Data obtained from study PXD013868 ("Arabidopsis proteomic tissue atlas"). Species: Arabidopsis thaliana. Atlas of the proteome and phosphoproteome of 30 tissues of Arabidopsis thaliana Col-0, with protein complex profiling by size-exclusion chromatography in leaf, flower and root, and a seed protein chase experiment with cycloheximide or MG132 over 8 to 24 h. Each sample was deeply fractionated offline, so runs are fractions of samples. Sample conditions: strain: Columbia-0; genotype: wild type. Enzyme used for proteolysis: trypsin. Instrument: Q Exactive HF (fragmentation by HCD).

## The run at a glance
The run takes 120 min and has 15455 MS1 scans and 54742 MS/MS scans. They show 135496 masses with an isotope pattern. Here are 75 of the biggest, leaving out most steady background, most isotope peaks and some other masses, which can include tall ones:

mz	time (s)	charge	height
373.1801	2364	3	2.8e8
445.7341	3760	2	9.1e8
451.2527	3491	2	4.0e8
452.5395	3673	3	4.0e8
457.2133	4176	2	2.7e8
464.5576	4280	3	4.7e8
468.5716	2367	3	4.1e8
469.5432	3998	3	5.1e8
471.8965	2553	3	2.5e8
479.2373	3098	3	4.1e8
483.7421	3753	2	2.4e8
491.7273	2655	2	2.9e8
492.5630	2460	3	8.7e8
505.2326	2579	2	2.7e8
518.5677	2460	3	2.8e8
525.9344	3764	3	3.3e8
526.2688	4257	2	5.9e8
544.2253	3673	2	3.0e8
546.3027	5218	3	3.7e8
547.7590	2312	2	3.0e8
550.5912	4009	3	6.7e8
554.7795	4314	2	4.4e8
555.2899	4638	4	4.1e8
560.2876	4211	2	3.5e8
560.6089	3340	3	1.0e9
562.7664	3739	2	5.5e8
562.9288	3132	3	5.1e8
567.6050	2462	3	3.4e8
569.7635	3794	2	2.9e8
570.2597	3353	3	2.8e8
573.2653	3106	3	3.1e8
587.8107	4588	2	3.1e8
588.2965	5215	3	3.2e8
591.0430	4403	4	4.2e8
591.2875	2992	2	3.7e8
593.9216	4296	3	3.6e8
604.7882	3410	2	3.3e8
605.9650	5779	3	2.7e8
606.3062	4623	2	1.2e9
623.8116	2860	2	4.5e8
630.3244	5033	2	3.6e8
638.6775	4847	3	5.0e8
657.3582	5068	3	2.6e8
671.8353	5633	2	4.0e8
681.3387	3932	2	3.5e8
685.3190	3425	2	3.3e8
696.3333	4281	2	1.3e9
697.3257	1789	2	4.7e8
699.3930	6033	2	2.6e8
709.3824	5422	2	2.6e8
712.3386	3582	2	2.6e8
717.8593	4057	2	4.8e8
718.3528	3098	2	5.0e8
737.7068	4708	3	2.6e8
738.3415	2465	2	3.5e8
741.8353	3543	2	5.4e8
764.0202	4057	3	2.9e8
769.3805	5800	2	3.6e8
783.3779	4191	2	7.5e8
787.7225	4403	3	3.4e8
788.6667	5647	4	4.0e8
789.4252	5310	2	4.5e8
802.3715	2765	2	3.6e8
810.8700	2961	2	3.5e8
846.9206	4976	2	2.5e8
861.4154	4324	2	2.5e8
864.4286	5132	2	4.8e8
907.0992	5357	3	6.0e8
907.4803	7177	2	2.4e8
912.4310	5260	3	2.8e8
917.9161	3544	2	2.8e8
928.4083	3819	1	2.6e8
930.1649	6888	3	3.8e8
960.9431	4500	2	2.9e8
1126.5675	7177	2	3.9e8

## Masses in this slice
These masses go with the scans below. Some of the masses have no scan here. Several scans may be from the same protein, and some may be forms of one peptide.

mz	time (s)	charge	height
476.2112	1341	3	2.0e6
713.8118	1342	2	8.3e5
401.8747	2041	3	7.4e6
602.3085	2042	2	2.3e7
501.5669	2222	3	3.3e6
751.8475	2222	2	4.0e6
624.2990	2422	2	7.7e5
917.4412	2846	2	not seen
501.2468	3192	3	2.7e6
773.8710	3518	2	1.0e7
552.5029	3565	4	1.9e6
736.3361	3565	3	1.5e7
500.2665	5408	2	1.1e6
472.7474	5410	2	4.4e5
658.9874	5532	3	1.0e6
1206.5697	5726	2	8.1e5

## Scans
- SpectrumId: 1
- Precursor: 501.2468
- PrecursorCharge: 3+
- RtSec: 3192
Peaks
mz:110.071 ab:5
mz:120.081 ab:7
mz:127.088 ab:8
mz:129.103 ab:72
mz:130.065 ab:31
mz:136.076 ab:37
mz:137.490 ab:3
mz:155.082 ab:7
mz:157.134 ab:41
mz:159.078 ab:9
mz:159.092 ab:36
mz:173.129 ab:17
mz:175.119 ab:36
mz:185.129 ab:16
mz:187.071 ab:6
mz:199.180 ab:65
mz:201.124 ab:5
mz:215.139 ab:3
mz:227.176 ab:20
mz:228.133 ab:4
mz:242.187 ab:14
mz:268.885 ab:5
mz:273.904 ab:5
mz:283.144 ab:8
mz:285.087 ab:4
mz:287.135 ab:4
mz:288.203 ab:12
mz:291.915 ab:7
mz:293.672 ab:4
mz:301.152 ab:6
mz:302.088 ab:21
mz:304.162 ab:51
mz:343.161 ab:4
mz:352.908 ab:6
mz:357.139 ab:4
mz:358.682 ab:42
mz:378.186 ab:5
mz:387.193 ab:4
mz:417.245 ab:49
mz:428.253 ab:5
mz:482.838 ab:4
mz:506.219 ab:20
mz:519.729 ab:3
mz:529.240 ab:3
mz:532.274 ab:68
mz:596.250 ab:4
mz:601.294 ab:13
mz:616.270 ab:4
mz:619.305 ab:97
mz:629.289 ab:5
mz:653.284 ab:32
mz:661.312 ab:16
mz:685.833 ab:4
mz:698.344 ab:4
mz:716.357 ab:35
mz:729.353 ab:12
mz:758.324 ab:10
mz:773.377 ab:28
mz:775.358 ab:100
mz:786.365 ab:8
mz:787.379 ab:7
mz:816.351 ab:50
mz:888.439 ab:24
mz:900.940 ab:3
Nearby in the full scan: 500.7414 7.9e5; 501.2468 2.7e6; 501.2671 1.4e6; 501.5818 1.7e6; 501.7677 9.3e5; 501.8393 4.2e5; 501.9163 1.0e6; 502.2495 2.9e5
Ion assignments:
  175.119 y(1)
  304.162 y(2)
  417.245 y(3)
  532.274 y(4)
  619.305 y(5)
  716.357 y(6)
  358.682 y(6)(2+)
  773.377 y(7)
  387.193 y(7)(2+)
  242.187 b(2)
  428.253 b(4)
  729.353 b(6)
  287.135 y(2)-NH3
  601.294 y(5)-H2O
  301.152 y(5)-H2O(2+)
  698.344 y(6)-H2O
  378.186 y(7)-H2O(2+)
  127.088 internal GP-CO
  155.082 internal GP
  159.078 internal GE-CO
  187.071 internal GE
  357.139 internal DGPS
  159.092 W immonium
Possible sequences:
  LKGEWDGPSDIER | 0.99
From: DNA binding protein (Q9LHI5)

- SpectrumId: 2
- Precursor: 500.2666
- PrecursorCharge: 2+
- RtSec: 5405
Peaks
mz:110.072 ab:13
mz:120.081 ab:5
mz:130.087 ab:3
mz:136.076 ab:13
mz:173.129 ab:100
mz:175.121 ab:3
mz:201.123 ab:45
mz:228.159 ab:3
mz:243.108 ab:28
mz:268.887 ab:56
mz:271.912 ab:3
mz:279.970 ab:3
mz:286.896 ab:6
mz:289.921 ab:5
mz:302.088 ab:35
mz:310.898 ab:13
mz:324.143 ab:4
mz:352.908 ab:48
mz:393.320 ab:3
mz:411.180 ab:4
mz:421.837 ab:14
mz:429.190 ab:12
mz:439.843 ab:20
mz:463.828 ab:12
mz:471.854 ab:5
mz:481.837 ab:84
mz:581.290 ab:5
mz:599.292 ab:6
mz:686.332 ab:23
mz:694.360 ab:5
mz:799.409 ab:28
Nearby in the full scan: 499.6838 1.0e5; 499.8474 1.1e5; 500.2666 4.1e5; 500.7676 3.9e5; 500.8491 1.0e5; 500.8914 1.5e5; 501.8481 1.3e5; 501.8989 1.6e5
Ion assignments:
  243.108 y(2)
  429.190 y(3)
  599.292 y(5)
  686.332 y(6)
  799.409 y(7)
  201.123 b(2)
  411.180 y(3)-H2O
  581.290 y(5)-H2O
  173.129 a(2)
  324.143 internal WH
  110.072 H immonium
Possible sequences:
  SILSGIWHS | 0.99
From: ARM repeat superfamily protein (At1g61350, A0A654EK10)

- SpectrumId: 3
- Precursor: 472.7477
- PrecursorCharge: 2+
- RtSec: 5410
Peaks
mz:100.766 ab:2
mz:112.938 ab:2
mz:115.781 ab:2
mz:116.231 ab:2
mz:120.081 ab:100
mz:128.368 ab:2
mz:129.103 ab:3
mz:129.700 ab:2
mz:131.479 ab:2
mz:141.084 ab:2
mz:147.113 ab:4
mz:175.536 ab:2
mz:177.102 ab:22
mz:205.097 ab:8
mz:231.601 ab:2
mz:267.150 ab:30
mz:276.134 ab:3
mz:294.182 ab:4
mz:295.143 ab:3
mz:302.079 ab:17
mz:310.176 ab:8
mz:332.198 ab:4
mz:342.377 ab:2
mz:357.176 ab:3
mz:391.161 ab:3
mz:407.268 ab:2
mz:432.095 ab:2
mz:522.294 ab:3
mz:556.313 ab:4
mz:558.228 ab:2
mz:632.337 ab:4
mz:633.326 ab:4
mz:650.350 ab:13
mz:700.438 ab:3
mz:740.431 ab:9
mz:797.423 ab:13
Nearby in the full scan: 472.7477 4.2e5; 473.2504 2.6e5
Ion assignments:
  147.113 y(1)
  294.182 y(2)
  407.268 y(3)
  522.294 y(4)
  650.350 y(5)
  797.423 y(6)
  295.143 b(2)
  129.103 y(1)-H2O
  632.337 y(5)-H2O
  633.326 y(5)-NH3
  267.150 a(2)
  276.134 internal FQ
  357.176 internal QDL
  391.161 internal FQD
  120.081 F immonium
Possible sequences:
  FFQDLFK | 0.99
From: Regulatory protein NPR3 (NPR3, Q8L746)

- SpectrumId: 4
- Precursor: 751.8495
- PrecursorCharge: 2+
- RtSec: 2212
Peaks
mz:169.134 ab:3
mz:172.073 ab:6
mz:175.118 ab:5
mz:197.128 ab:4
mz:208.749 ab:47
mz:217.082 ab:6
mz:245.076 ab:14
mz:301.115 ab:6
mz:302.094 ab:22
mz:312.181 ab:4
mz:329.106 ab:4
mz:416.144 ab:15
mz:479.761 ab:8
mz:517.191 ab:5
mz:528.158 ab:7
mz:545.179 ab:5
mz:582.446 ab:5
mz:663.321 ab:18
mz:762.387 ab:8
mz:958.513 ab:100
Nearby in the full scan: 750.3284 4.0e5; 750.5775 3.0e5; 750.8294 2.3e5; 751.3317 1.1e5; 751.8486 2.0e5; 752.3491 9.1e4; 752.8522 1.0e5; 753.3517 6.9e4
Ion assignments:
  175.118 y(1)
  312.181 y(2)
  663.321 y(5)
  762.387 y(6)
  958.513 y(8)
  479.761 y(8)(2+)
  245.076 b(2)
  416.144 b(4)
  545.179 b(5)
  528.158 b(5)-NH3
  217.082 a(2)
  517.191 a(5)
  169.134 internal PV-CO
  172.073 internal NG
  197.128 internal PV
  301.115 internal ENG
Possible sequences:
  DENGEPVVTSYHR | 0.99
From: Carbon catabolite repressor protein 4 homolog 6 (CCR4-6, Q8VYU4)

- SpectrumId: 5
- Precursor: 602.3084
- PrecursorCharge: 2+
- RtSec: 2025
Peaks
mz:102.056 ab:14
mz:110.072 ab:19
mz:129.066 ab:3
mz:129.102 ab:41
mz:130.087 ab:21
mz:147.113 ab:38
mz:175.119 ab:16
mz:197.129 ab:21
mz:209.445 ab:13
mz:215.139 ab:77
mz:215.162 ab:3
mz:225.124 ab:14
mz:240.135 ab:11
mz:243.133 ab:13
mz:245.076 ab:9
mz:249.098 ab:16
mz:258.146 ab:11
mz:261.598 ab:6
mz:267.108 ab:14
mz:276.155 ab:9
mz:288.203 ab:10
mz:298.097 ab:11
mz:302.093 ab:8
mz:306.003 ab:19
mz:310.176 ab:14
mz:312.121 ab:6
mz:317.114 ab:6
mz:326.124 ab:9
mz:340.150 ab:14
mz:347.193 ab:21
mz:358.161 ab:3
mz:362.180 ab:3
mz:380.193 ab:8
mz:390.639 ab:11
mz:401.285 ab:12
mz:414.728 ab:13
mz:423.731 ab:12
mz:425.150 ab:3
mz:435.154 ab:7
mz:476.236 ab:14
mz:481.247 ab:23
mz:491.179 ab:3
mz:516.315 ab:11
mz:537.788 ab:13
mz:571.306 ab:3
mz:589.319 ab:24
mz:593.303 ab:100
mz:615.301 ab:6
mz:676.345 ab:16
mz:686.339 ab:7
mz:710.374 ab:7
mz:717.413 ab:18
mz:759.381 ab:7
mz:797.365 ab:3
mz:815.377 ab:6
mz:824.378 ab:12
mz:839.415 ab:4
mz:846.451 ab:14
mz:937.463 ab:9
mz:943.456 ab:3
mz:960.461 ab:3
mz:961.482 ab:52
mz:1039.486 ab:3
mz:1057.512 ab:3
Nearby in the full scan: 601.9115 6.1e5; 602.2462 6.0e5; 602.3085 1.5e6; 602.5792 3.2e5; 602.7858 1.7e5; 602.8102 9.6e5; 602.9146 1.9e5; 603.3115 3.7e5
Ion assignments:
  147.113 y(1)
  276.155 y(2)
  347.193 y(3)
  476.236 y(4)
  589.319 y(5)
  717.413 y(6)
  846.451 y(7)
  423.731 y(7)(2+)
  961.482 y(8)
  481.247 y(8)(2+)
  537.788 y(9)(2+)
  243.133 b(2)
  358.161 b(3)
  615.301 b(5)
  1057.512 b(9)
  129.102 y(1)-H2O
  130.087 y(1)-NH3
  258.146 y(2)-H2O
  571.306 y(5)-H2O
  414.728 y(7)-H2O(2+)
  225.124 b(2)-H2O
  340.150 b(3)-H2O
  710.374 b(6)-H2O
  839.415 b(7)-H2O
  1039.486 b(9)-H2O
  102.056 a(1)
  215.139 a(2)
  593.303 p-H2O(2+)
  245.076 internal DE
Possible sequences:
  EIDEKLEAEK | 0.99
From: Eukaryotic translation initiation factor 4B3 (EIF4B3, Q9SZP8)
Probable second peptide in the scan: HC(cam)HSEESNM(ox)C(cam)DLLR, 3+, precursor 601.91. Ions: y(1) 175.119, y(2) 288.203, b(2) 298.097, y(3) 401.285, b(3) 435.154, y(4) 516.315, y(5) 676.345

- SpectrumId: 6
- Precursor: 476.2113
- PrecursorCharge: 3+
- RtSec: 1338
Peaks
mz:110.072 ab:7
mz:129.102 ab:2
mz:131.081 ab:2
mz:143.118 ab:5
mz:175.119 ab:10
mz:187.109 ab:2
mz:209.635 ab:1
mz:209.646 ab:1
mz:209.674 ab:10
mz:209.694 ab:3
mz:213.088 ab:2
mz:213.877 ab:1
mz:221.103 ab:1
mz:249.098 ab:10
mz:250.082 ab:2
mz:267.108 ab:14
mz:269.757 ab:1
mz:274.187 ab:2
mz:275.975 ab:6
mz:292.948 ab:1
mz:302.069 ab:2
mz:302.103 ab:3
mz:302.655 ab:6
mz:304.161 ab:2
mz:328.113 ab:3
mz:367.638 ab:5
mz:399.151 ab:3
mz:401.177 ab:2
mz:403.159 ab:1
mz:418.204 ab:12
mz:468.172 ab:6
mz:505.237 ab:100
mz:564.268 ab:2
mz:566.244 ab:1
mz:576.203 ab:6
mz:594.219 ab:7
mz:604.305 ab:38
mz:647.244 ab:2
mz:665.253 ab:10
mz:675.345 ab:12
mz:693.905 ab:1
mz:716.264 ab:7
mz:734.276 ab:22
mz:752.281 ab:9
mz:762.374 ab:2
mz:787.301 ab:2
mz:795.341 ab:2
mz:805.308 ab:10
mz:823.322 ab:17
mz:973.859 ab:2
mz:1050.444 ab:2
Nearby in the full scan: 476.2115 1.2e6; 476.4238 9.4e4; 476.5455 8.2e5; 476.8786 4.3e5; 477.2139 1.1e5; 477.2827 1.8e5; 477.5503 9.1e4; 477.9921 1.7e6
Ion assignments:
  175.119 y(1)
  304.161 y(2)
  418.204 y(3)
  505.237 y(4)
  604.305 y(5)
  302.655 y(5)(2+)
  675.345 y(6)
  762.374 y(7)
  267.108 b(2)
  594.219 b(5)
  665.253 b(6)
  752.281 b(7)
  823.322 b(8)
  401.177 y(3)-NH3
  249.098 b(2)-H2O
  576.203 b(5)-H2O
  647.244 b(6)-H2O
  734.276 b(7)-H2O
  367.638 b(7)-H2O(2+)
  805.308 b(8)-H2O
  403.159 b(8)-H2O(2+)
  187.109 internal VS
  213.088 internal PD
  328.113 internal PDD
  399.151 internal PDDA
  110.072 H immonium
Possible sequences:
  EHPDDASAVSNER | 0.99
From: Probable protein phosphatase 2C 23 (PLL4, Q9ZV25)

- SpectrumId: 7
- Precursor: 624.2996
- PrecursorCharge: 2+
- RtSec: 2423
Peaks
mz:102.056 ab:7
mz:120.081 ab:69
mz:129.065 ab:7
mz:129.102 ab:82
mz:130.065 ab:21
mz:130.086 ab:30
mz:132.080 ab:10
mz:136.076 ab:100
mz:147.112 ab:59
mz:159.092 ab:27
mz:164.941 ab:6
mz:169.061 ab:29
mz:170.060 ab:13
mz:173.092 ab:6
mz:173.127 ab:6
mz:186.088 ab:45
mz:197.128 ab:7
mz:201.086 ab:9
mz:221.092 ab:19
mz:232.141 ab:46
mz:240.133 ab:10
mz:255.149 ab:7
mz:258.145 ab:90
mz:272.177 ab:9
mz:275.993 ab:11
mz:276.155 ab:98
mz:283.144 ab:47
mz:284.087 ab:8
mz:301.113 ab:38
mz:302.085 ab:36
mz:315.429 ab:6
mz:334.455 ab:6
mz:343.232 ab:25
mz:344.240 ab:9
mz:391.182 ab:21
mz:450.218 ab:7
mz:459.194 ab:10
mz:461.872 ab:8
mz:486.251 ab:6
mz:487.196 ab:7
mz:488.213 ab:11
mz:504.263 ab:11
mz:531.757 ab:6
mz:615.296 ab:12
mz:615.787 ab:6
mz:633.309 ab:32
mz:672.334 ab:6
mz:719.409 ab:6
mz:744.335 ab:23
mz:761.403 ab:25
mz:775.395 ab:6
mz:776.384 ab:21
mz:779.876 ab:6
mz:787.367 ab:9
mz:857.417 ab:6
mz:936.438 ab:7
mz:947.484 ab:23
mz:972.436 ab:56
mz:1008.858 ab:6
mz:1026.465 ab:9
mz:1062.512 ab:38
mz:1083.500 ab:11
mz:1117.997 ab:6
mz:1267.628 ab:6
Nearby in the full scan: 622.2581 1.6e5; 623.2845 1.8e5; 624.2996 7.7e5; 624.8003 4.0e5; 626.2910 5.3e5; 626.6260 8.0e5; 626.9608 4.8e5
Ion assignments:
  147.112 y(1)
  276.155 y(2)
  391.182 y(3)
  504.263 y(4)
  633.309 y(5)
  761.403 y(6)
  947.484 y(7)
  1062.512 y(8)
  531.757 y(8)(2+)
  186.088 b(2)
  301.113 b(3)
  487.196 b(4)
  615.296 b(5)
  744.335 b(6)
  857.417 b(7)
  972.436 b(8)
  129.102 y(1)-H2O
  130.086 y(1)-NH3
  258.145 y(2)-H2O
  486.251 y(4)-H2O
  169.061 b(2)-NH3
  284.087 b(3)-NH3
  615.787 p-NH3(2+)
  102.056 E immonium
  159.092 W immonium
Possible sequences:
  GQDWKEIDEK | 0.99
From: Eukaryotic translation initiation factor 4B3 (EIF4B3, Q9SZP8)

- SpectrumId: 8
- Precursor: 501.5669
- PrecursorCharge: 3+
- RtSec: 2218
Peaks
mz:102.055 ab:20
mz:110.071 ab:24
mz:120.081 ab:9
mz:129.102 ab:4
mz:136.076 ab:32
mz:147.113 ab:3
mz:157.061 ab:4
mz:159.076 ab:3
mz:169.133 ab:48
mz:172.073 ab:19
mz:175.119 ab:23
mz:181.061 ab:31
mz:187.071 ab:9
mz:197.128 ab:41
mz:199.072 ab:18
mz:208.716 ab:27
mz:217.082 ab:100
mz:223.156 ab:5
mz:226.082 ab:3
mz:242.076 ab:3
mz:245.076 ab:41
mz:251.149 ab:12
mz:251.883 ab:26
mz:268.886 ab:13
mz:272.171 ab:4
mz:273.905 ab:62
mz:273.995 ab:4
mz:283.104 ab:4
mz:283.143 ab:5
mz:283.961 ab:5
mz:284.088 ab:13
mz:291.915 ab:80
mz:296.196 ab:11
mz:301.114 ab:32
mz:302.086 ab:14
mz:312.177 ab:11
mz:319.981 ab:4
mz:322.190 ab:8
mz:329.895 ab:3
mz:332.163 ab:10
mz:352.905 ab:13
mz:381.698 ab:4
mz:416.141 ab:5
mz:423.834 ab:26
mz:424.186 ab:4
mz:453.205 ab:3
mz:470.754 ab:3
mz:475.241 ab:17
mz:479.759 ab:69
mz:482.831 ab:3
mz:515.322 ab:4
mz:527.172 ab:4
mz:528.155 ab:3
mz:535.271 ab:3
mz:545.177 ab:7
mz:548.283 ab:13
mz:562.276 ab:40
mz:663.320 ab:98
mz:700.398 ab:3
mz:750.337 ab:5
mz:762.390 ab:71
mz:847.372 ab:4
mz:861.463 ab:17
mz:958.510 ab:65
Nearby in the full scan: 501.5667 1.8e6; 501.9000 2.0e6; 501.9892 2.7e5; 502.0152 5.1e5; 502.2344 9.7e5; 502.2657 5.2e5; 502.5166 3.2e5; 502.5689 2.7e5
The same neutral mass as scan 4, at another charge and at about the same time. Recurring here: that scan's b(2), b(4), y(1), y(2), y(5), y(6), y(8) and y(8)(2+).
Ion assignments:
  175.119 y(1)
  312.177 y(2)
  475.241 y(3)
  562.276 y(4)
  663.320 y(5)
  332.163 y(5)(2+)
  762.390 y(6)
  381.698 y(6)(2+)
  861.463 y(7)
  958.510 y(8)
  479.759 y(8)(2+)
  245.076 b(2)
  416.141 b(4)
  470.754 y(8)-H2O(2+)
  535.271 y(9)-H2O(2+)
  527.172 b(5)-H2O
  528.155 b(5)-NH3
  217.082 a(2)
  159.076 internal GE-CO
  169.133 internal PV-CO
  172.073 internal NG
  187.071 internal GE
  197.128 internal PV
  283.104 internal ENG-H2O
  296.196 internal PVV
  301.114 internal ENG
  102.055 E immonium
  110.071 H immonium
  136.076 Y immonium
Possible sequences:
  DENGEPVVTSYHR | 0.99
From: Carbon catabolite repressor protein 4 homolog 6 (CCR4-6, Q8VYU4)

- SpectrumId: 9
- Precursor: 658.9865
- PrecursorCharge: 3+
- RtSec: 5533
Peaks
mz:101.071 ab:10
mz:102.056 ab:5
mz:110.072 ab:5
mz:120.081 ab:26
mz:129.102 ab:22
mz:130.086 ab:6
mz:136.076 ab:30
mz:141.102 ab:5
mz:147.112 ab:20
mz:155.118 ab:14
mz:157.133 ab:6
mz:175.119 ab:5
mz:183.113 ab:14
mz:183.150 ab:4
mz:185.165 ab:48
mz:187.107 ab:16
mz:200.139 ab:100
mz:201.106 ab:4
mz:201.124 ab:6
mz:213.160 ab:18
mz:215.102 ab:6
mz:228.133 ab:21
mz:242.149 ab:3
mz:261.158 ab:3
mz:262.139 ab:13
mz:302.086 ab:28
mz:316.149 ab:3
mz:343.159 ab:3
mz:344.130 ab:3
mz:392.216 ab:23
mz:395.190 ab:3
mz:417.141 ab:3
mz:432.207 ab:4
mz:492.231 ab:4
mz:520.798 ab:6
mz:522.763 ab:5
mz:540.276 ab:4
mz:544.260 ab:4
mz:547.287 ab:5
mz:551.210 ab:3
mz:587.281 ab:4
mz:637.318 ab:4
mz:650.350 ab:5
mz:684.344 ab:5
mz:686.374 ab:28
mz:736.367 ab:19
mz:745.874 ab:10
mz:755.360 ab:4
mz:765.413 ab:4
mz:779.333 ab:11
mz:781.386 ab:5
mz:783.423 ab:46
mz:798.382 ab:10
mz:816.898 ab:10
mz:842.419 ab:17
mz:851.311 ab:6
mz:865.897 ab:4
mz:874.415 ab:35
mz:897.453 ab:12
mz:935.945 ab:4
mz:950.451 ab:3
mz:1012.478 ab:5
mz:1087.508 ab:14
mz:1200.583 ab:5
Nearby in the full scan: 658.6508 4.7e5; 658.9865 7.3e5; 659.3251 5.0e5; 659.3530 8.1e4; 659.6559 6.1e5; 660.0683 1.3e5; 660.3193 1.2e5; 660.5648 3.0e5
Ion assignments:
  147.112 y(1)
  262.139 y(2)
  492.231 y(4)
  950.451 y(8)
  1087.508 y(9)
  544.260 y(9)(2+)
  1200.583 y(10)
  781.386 y(13)(2+)
  816.898 y(14)(2+)
  874.415 y(15)(2+)
  228.133 b(2)
  343.159 b(3)
  129.102 y(1)-H2O
  130.086 y(1)-NH3
  842.419 y(15)-CH4SO(2+)
  865.897 y(15)-NH3(2+)
  200.139 a(2)
  102.056 E immonium
  110.072 H immonium
  120.081 F immonium
Possible sequences:
  NIDATM(ox)ILHDVPFTEDK | 0.99
From: 4-hydroxy-3-methylbut-2-en-1-yl diphosphate synthase (ferredoxin), chloroplastic (ISPG, F4K0E8)

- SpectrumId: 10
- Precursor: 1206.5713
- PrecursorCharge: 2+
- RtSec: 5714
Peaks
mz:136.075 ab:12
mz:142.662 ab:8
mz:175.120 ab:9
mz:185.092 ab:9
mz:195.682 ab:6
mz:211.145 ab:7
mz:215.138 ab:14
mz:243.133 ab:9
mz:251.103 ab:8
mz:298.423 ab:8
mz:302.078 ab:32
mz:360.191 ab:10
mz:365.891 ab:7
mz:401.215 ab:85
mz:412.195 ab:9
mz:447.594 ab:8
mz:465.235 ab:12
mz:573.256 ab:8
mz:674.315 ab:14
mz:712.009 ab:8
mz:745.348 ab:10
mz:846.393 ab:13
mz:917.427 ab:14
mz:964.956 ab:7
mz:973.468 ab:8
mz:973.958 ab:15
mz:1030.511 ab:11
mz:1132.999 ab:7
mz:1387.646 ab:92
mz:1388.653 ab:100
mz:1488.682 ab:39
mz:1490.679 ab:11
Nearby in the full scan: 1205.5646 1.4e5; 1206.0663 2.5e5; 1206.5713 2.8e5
Ion assignments:
  175.120 y(1)
  401.215 y(3)
  573.256 y(5)
  674.315 y(6)
  745.348 y(7)
  846.393 y(8)
  917.427 y(9)
  1030.511 y(10)
  1387.646 y(13)
  1488.682 y(14)
  973.468 y(18)(2+)
  215.138 b(2)
  465.235 b(4)
  964.956 y(18)-NH3(2+)
  360.191 b(3)-H2O
  185.092 internal SP
  243.133 internal EI
  251.103 internal YS
  136.075 Y immonium
  1388.653 y(13) isotope
Possible sequences:
  ITYSPSSWTPMEIATATGDPER via the M+2 peak | 0.99
From: Carbon catabolite repressor protein 4 homolog 6 (CCR4-6, Q8VYU4)

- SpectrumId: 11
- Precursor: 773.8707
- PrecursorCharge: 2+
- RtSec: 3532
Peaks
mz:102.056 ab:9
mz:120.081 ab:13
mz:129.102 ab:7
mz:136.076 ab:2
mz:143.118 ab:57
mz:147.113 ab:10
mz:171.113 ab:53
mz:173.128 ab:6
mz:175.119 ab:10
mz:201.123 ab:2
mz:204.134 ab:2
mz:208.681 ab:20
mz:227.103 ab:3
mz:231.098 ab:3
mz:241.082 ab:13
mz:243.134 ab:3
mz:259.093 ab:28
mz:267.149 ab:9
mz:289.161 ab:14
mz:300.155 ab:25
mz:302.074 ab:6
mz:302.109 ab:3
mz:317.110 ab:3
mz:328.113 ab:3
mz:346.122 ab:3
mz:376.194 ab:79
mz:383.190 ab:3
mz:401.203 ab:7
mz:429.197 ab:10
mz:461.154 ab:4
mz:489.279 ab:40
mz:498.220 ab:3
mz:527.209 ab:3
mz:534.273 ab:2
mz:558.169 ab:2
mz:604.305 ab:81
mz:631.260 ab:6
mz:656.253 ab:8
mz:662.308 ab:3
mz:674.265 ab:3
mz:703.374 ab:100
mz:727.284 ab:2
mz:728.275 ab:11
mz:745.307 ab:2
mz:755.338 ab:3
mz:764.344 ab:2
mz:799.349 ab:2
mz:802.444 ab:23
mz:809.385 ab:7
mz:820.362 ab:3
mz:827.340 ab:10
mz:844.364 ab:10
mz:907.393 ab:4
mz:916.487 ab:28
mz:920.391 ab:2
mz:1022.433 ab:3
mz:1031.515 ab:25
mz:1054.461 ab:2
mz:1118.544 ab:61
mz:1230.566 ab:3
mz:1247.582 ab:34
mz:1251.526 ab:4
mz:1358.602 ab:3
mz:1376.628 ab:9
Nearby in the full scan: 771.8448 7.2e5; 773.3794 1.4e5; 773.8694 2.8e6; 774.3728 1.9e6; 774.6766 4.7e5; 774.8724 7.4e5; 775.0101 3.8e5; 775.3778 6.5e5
Ion assignments:
  175.119 y(1)
  289.161 y(2)
  376.194 y(3)
  489.279 y(4)
  604.305 y(5)
  703.374 y(6)
  802.444 y(7)
  916.487 y(8)
  1031.515 y(9)
  1118.544 y(10)
  1247.582 y(11)
  1376.628 y(12)
  171.113 b(2)
  300.155 b(3)
  429.197 b(4)
  631.260 b(6)
  745.307 b(7)
  844.364 b(8)
  1230.566 y(11)-NH3
  498.220 b(5)-H2O
  727.284 b(7)-H2O
  728.275 b(7)-NH3
  827.340 b(8)-NH3
  143.118 a(2)
  401.203 a(4)
  173.128 internal IS-CO
  201.123 internal IS
  231.098 internal EE-CO
  241.082 internal EE-H2O
  243.134 internal LE
  259.093 internal EE
  317.110 internal SDN
  328.113 internal EES-H2O
  346.122 internal EES
  461.154 internal EESD
  102.056 E immonium
Possible sequences:
  GLEESDNVVDISNR | 0.99
From: Presenilin-like protein At1g08700 (At1g08700, O64668)

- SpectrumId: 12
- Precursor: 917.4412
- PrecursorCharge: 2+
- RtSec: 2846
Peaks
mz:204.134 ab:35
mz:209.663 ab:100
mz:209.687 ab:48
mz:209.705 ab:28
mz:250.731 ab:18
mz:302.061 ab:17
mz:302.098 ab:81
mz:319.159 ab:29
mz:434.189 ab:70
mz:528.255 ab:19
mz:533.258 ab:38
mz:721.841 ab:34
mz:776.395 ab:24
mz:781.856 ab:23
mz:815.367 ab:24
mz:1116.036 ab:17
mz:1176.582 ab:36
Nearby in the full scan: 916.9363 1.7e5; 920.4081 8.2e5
Ion assignments:
  204.134 y(2)
  319.159 y(3)
  434.189 y(4)
  533.258 y(5)
  1176.582 y(12)
  721.841 y(14)(2+)
  528.255 b(4)
  815.367 b(7)
Possible sequences:
  DKFHEGTSDVAIVDDGK via the M+1 peak | 0.99
From: Villin-3 (VLN3, O81645)

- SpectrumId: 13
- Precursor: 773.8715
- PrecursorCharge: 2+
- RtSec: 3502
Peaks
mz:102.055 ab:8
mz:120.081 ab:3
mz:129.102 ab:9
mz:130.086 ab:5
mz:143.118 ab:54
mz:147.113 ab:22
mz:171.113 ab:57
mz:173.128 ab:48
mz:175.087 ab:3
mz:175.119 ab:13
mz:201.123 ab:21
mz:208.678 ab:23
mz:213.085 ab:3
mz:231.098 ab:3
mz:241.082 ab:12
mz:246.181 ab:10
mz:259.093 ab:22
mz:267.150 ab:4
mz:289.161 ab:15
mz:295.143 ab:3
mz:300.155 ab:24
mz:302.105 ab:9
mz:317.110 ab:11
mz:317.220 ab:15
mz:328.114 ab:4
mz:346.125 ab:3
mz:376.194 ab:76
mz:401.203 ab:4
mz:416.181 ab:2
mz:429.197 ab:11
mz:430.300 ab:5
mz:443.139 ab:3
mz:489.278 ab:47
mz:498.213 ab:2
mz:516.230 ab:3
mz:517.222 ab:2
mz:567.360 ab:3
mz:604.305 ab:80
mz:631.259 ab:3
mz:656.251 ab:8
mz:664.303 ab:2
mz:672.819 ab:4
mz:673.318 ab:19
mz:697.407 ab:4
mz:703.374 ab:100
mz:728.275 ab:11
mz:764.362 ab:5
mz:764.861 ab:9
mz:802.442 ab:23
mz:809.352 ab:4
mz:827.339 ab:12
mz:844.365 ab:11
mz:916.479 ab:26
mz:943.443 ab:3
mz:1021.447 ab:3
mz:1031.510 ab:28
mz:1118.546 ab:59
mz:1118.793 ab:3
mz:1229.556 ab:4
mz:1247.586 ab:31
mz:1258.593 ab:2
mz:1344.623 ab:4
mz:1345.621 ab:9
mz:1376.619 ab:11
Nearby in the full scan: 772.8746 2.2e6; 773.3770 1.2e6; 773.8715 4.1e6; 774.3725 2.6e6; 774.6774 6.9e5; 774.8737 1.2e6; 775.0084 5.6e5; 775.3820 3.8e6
Same precursor as scan 11. The peaks in common include scan 11's y(5), y(6), y(7), y(8), y(9), y(10), y(11) and y(12).
Ion assignments:
  175.119 y(1)
  289.161 y(2)
  376.194 y(3)
  489.278 y(4)
  604.305 y(5)
  703.374 y(6)
  802.442 y(7)
  916.479 y(8)
  1031.510 y(9)
  1118.546 y(10)
  1247.586 y(11)
  1376.619 y(12)
  171.113 b(2)
  300.155 b(3)
  429.197 b(4)
  516.230 b(5)
  631.259 b(6)
  844.365 b(8)
  943.443 b(9)
  728.275 b(7)-NH3
  827.339 b(8)-NH3
  143.118 a(2)
  401.203 a(4)
  764.861 p-H2O(2+)
  173.128 internal IS-CO
  201.123 internal IS
  231.098 internal EE-CO
  241.082 internal EE-H2O
  259.093 internal EE
  317.110 internal SDN
  328.114 internal EES-H2O
  346.125 internal EES
  102.055 E immonium
Possible sequences:
  GLEESDNVVDISNR | 0.99
From: Presenilin-like protein At1g08700 (At1g08700, O64668)

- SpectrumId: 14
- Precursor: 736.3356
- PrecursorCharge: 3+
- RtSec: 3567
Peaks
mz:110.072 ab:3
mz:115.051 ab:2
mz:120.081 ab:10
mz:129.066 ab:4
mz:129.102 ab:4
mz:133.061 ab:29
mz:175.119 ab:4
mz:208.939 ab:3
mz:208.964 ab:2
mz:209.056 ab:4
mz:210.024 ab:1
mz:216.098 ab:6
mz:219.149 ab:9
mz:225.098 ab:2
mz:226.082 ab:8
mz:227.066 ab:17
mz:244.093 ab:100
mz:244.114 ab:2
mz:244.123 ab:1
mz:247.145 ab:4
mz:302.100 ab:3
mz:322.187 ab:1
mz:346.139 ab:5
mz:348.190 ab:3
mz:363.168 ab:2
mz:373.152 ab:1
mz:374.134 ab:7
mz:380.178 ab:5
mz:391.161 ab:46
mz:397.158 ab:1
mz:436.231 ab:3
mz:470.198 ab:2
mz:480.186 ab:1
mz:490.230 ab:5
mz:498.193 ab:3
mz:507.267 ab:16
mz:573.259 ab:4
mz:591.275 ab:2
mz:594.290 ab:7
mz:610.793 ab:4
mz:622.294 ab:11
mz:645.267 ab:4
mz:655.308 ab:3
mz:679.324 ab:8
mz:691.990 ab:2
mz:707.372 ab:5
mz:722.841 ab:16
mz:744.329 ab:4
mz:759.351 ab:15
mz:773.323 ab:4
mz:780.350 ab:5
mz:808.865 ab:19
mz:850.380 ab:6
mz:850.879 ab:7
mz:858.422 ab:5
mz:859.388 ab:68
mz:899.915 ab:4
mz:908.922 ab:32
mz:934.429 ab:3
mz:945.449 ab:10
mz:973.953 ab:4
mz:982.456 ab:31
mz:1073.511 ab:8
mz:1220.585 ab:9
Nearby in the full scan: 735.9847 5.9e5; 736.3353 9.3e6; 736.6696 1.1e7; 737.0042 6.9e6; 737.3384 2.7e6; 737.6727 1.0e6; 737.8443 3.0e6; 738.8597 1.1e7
Ion assignments:
  175.119 y(1)
  322.187 y(2)
  436.231 y(3)
  507.267 y(4)
  622.294 y(5)
  759.351 y(6)
  380.178 y(6)(2+)
  858.422 y(7)
  945.449 y(8)
  1073.511 y(9)
  1220.585 y(10)
  610.793 y(10)(2+)
  679.324 y(11)(2+)
  722.841 y(12)(2+)
  780.350 y(13)(2+)
  808.865 y(14)(2+)
  859.388 y(15)(2+)
  908.922 y(16)(2+)
  982.456 y(17)(2+)
  655.308 y(17)(3+)
  244.093 b(2)
  391.161 b(3)
  490.230 b(4)
  591.275 b(5)
  850.380 y(15)-H2O(2+)
  899.915 y(16)-H2O(2+)
  226.082 b(2)-H2O
  227.066 b(2)-NH3
  373.152 b(3)-H2O
  374.134 b(3)-NH3
  216.098 a(2)
  363.168 a(3)
  219.149 internal FV-CO
  225.098 internal SH
  247.145 internal FV
  348.190 internal FVT
  110.072 H immonium
  120.081 F immonium
  850.879 y(15)-H2O(2+) isotope
Possible sequences:
  DQFVTGDSHFQSVHDANFR | 0.99
From: Carbon catabolite repressor protein 4 homolog 6 (CCR4-6, Q8VYU4)

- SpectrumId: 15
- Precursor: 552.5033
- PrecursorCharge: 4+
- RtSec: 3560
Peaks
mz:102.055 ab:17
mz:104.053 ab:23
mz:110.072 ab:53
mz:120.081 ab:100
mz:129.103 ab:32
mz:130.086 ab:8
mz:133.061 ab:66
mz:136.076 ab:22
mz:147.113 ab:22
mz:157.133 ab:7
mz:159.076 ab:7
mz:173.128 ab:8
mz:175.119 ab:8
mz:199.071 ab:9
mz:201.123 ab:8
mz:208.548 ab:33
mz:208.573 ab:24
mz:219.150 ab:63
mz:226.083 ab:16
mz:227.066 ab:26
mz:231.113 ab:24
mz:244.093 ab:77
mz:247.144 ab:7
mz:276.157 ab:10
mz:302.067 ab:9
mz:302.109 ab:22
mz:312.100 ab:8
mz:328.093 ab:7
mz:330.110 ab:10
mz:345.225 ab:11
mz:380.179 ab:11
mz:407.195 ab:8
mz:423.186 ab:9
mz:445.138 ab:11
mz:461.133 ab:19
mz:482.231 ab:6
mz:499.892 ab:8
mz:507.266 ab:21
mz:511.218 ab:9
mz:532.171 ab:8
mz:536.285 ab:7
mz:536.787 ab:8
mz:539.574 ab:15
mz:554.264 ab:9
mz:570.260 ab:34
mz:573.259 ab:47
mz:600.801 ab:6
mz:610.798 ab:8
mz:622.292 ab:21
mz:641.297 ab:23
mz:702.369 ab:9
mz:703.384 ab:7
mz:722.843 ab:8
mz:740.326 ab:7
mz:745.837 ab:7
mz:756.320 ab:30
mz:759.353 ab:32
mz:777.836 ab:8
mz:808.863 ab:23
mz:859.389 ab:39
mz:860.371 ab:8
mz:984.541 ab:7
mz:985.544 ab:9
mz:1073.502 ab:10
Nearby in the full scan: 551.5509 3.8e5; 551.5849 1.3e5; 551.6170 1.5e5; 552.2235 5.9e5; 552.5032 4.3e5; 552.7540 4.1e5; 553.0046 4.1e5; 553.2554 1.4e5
Same neutral mass as scan 14, at another charge and at about the same time. Shared peaks include that scan's y(5), y(6), y(6)(2+), y(9), y(10)(2+), y(12)(2+), y(14)(2+) and y(15)(2+).
Ion assignments:
  175.119 y(1)
  507.266 y(4)
  622.292 y(5)
  759.353 y(6)
  380.179 y(6)(2+)
  1073.502 y(9)
  610.798 y(10)(2+)
  722.843 y(12)(2+)
  482.231 y(12)(3+)
  808.863 y(14)(2+)
  539.574 y(14)(3+)
  859.389 y(15)(2+)
  573.259 y(15)(3+)
  244.093 b(2)
  226.083 b(2)-H2O
  227.066 b(2)-NH3
  159.076 internal TG
  173.128 internal VT-CO
  201.123 internal VT
  219.150 internal FV-CO
  247.144 internal FV
  110.072 H immonium
  120.081 F immonium
Possible sequences:
  DQFVTGDSHFQSVHDANFR | 0.99
From: Carbon catabolite repressor protein 4 homolog 6 (CCR4-6, Q8VYU4)

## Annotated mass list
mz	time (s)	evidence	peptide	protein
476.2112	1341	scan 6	EHPDDASAVSNER	PLL4
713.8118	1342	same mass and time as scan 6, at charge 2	EHPDDASAVSNER	PLL4
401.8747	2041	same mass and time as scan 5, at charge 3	EIDEKLEAEK	EIF4B3
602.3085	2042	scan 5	EIDEKLEAEK	EIF4B3
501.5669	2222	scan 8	DENGEPVVTSYHR	CCR4-6
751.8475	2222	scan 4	DENGEPVVTSYHR	CCR4-6
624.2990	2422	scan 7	GQDWKEIDEK	EIF4B3
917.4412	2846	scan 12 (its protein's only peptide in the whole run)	DKFHEGTSDVAIVDDGK via the M+1 peak	VLN3 (rests on one peptide)
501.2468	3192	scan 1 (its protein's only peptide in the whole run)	LKGEWDGPSDIER	DNA binding protein (Q9LHI5) (rests on one peptide)
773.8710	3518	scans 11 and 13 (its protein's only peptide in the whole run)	GLEESDNVVDISNR	At1g08700 (rests on one peptide)
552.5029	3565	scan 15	DQFVTGDSHFQSVHDANFR	CCR4-6
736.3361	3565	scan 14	DQFVTGDSHFQSVHDANFR	CCR4-6
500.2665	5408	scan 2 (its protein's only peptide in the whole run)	SILSGIWHS	ARM repeat superfamily protein (A0A654EK10) (rests on one peptide)
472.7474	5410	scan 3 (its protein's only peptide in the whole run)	FFQDLFK	NPR3 (rests on one peptide)
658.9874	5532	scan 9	NIDATM(ox)ILHDVPFTEDK	ISPG
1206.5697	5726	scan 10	ITYSPSSWTPMEIATATGDPER via the M+2 peak	CCR4-6

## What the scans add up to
- Scans 4, 8, 10, 14 and 15: 3 peptides of Carbon catabolite repressor protein 4 homolog 6 (CCR4-6, Q8VYU4). These scans cover residues 62-80, 635-656 and 680-692 of its 754 residues.
- Scans 5 and 7: 2 peptides of Eukaryotic translation initiation factor 4B3 (EIF4B3, Q9SZP8). These scans cover residues 329-343 of its 452 residues.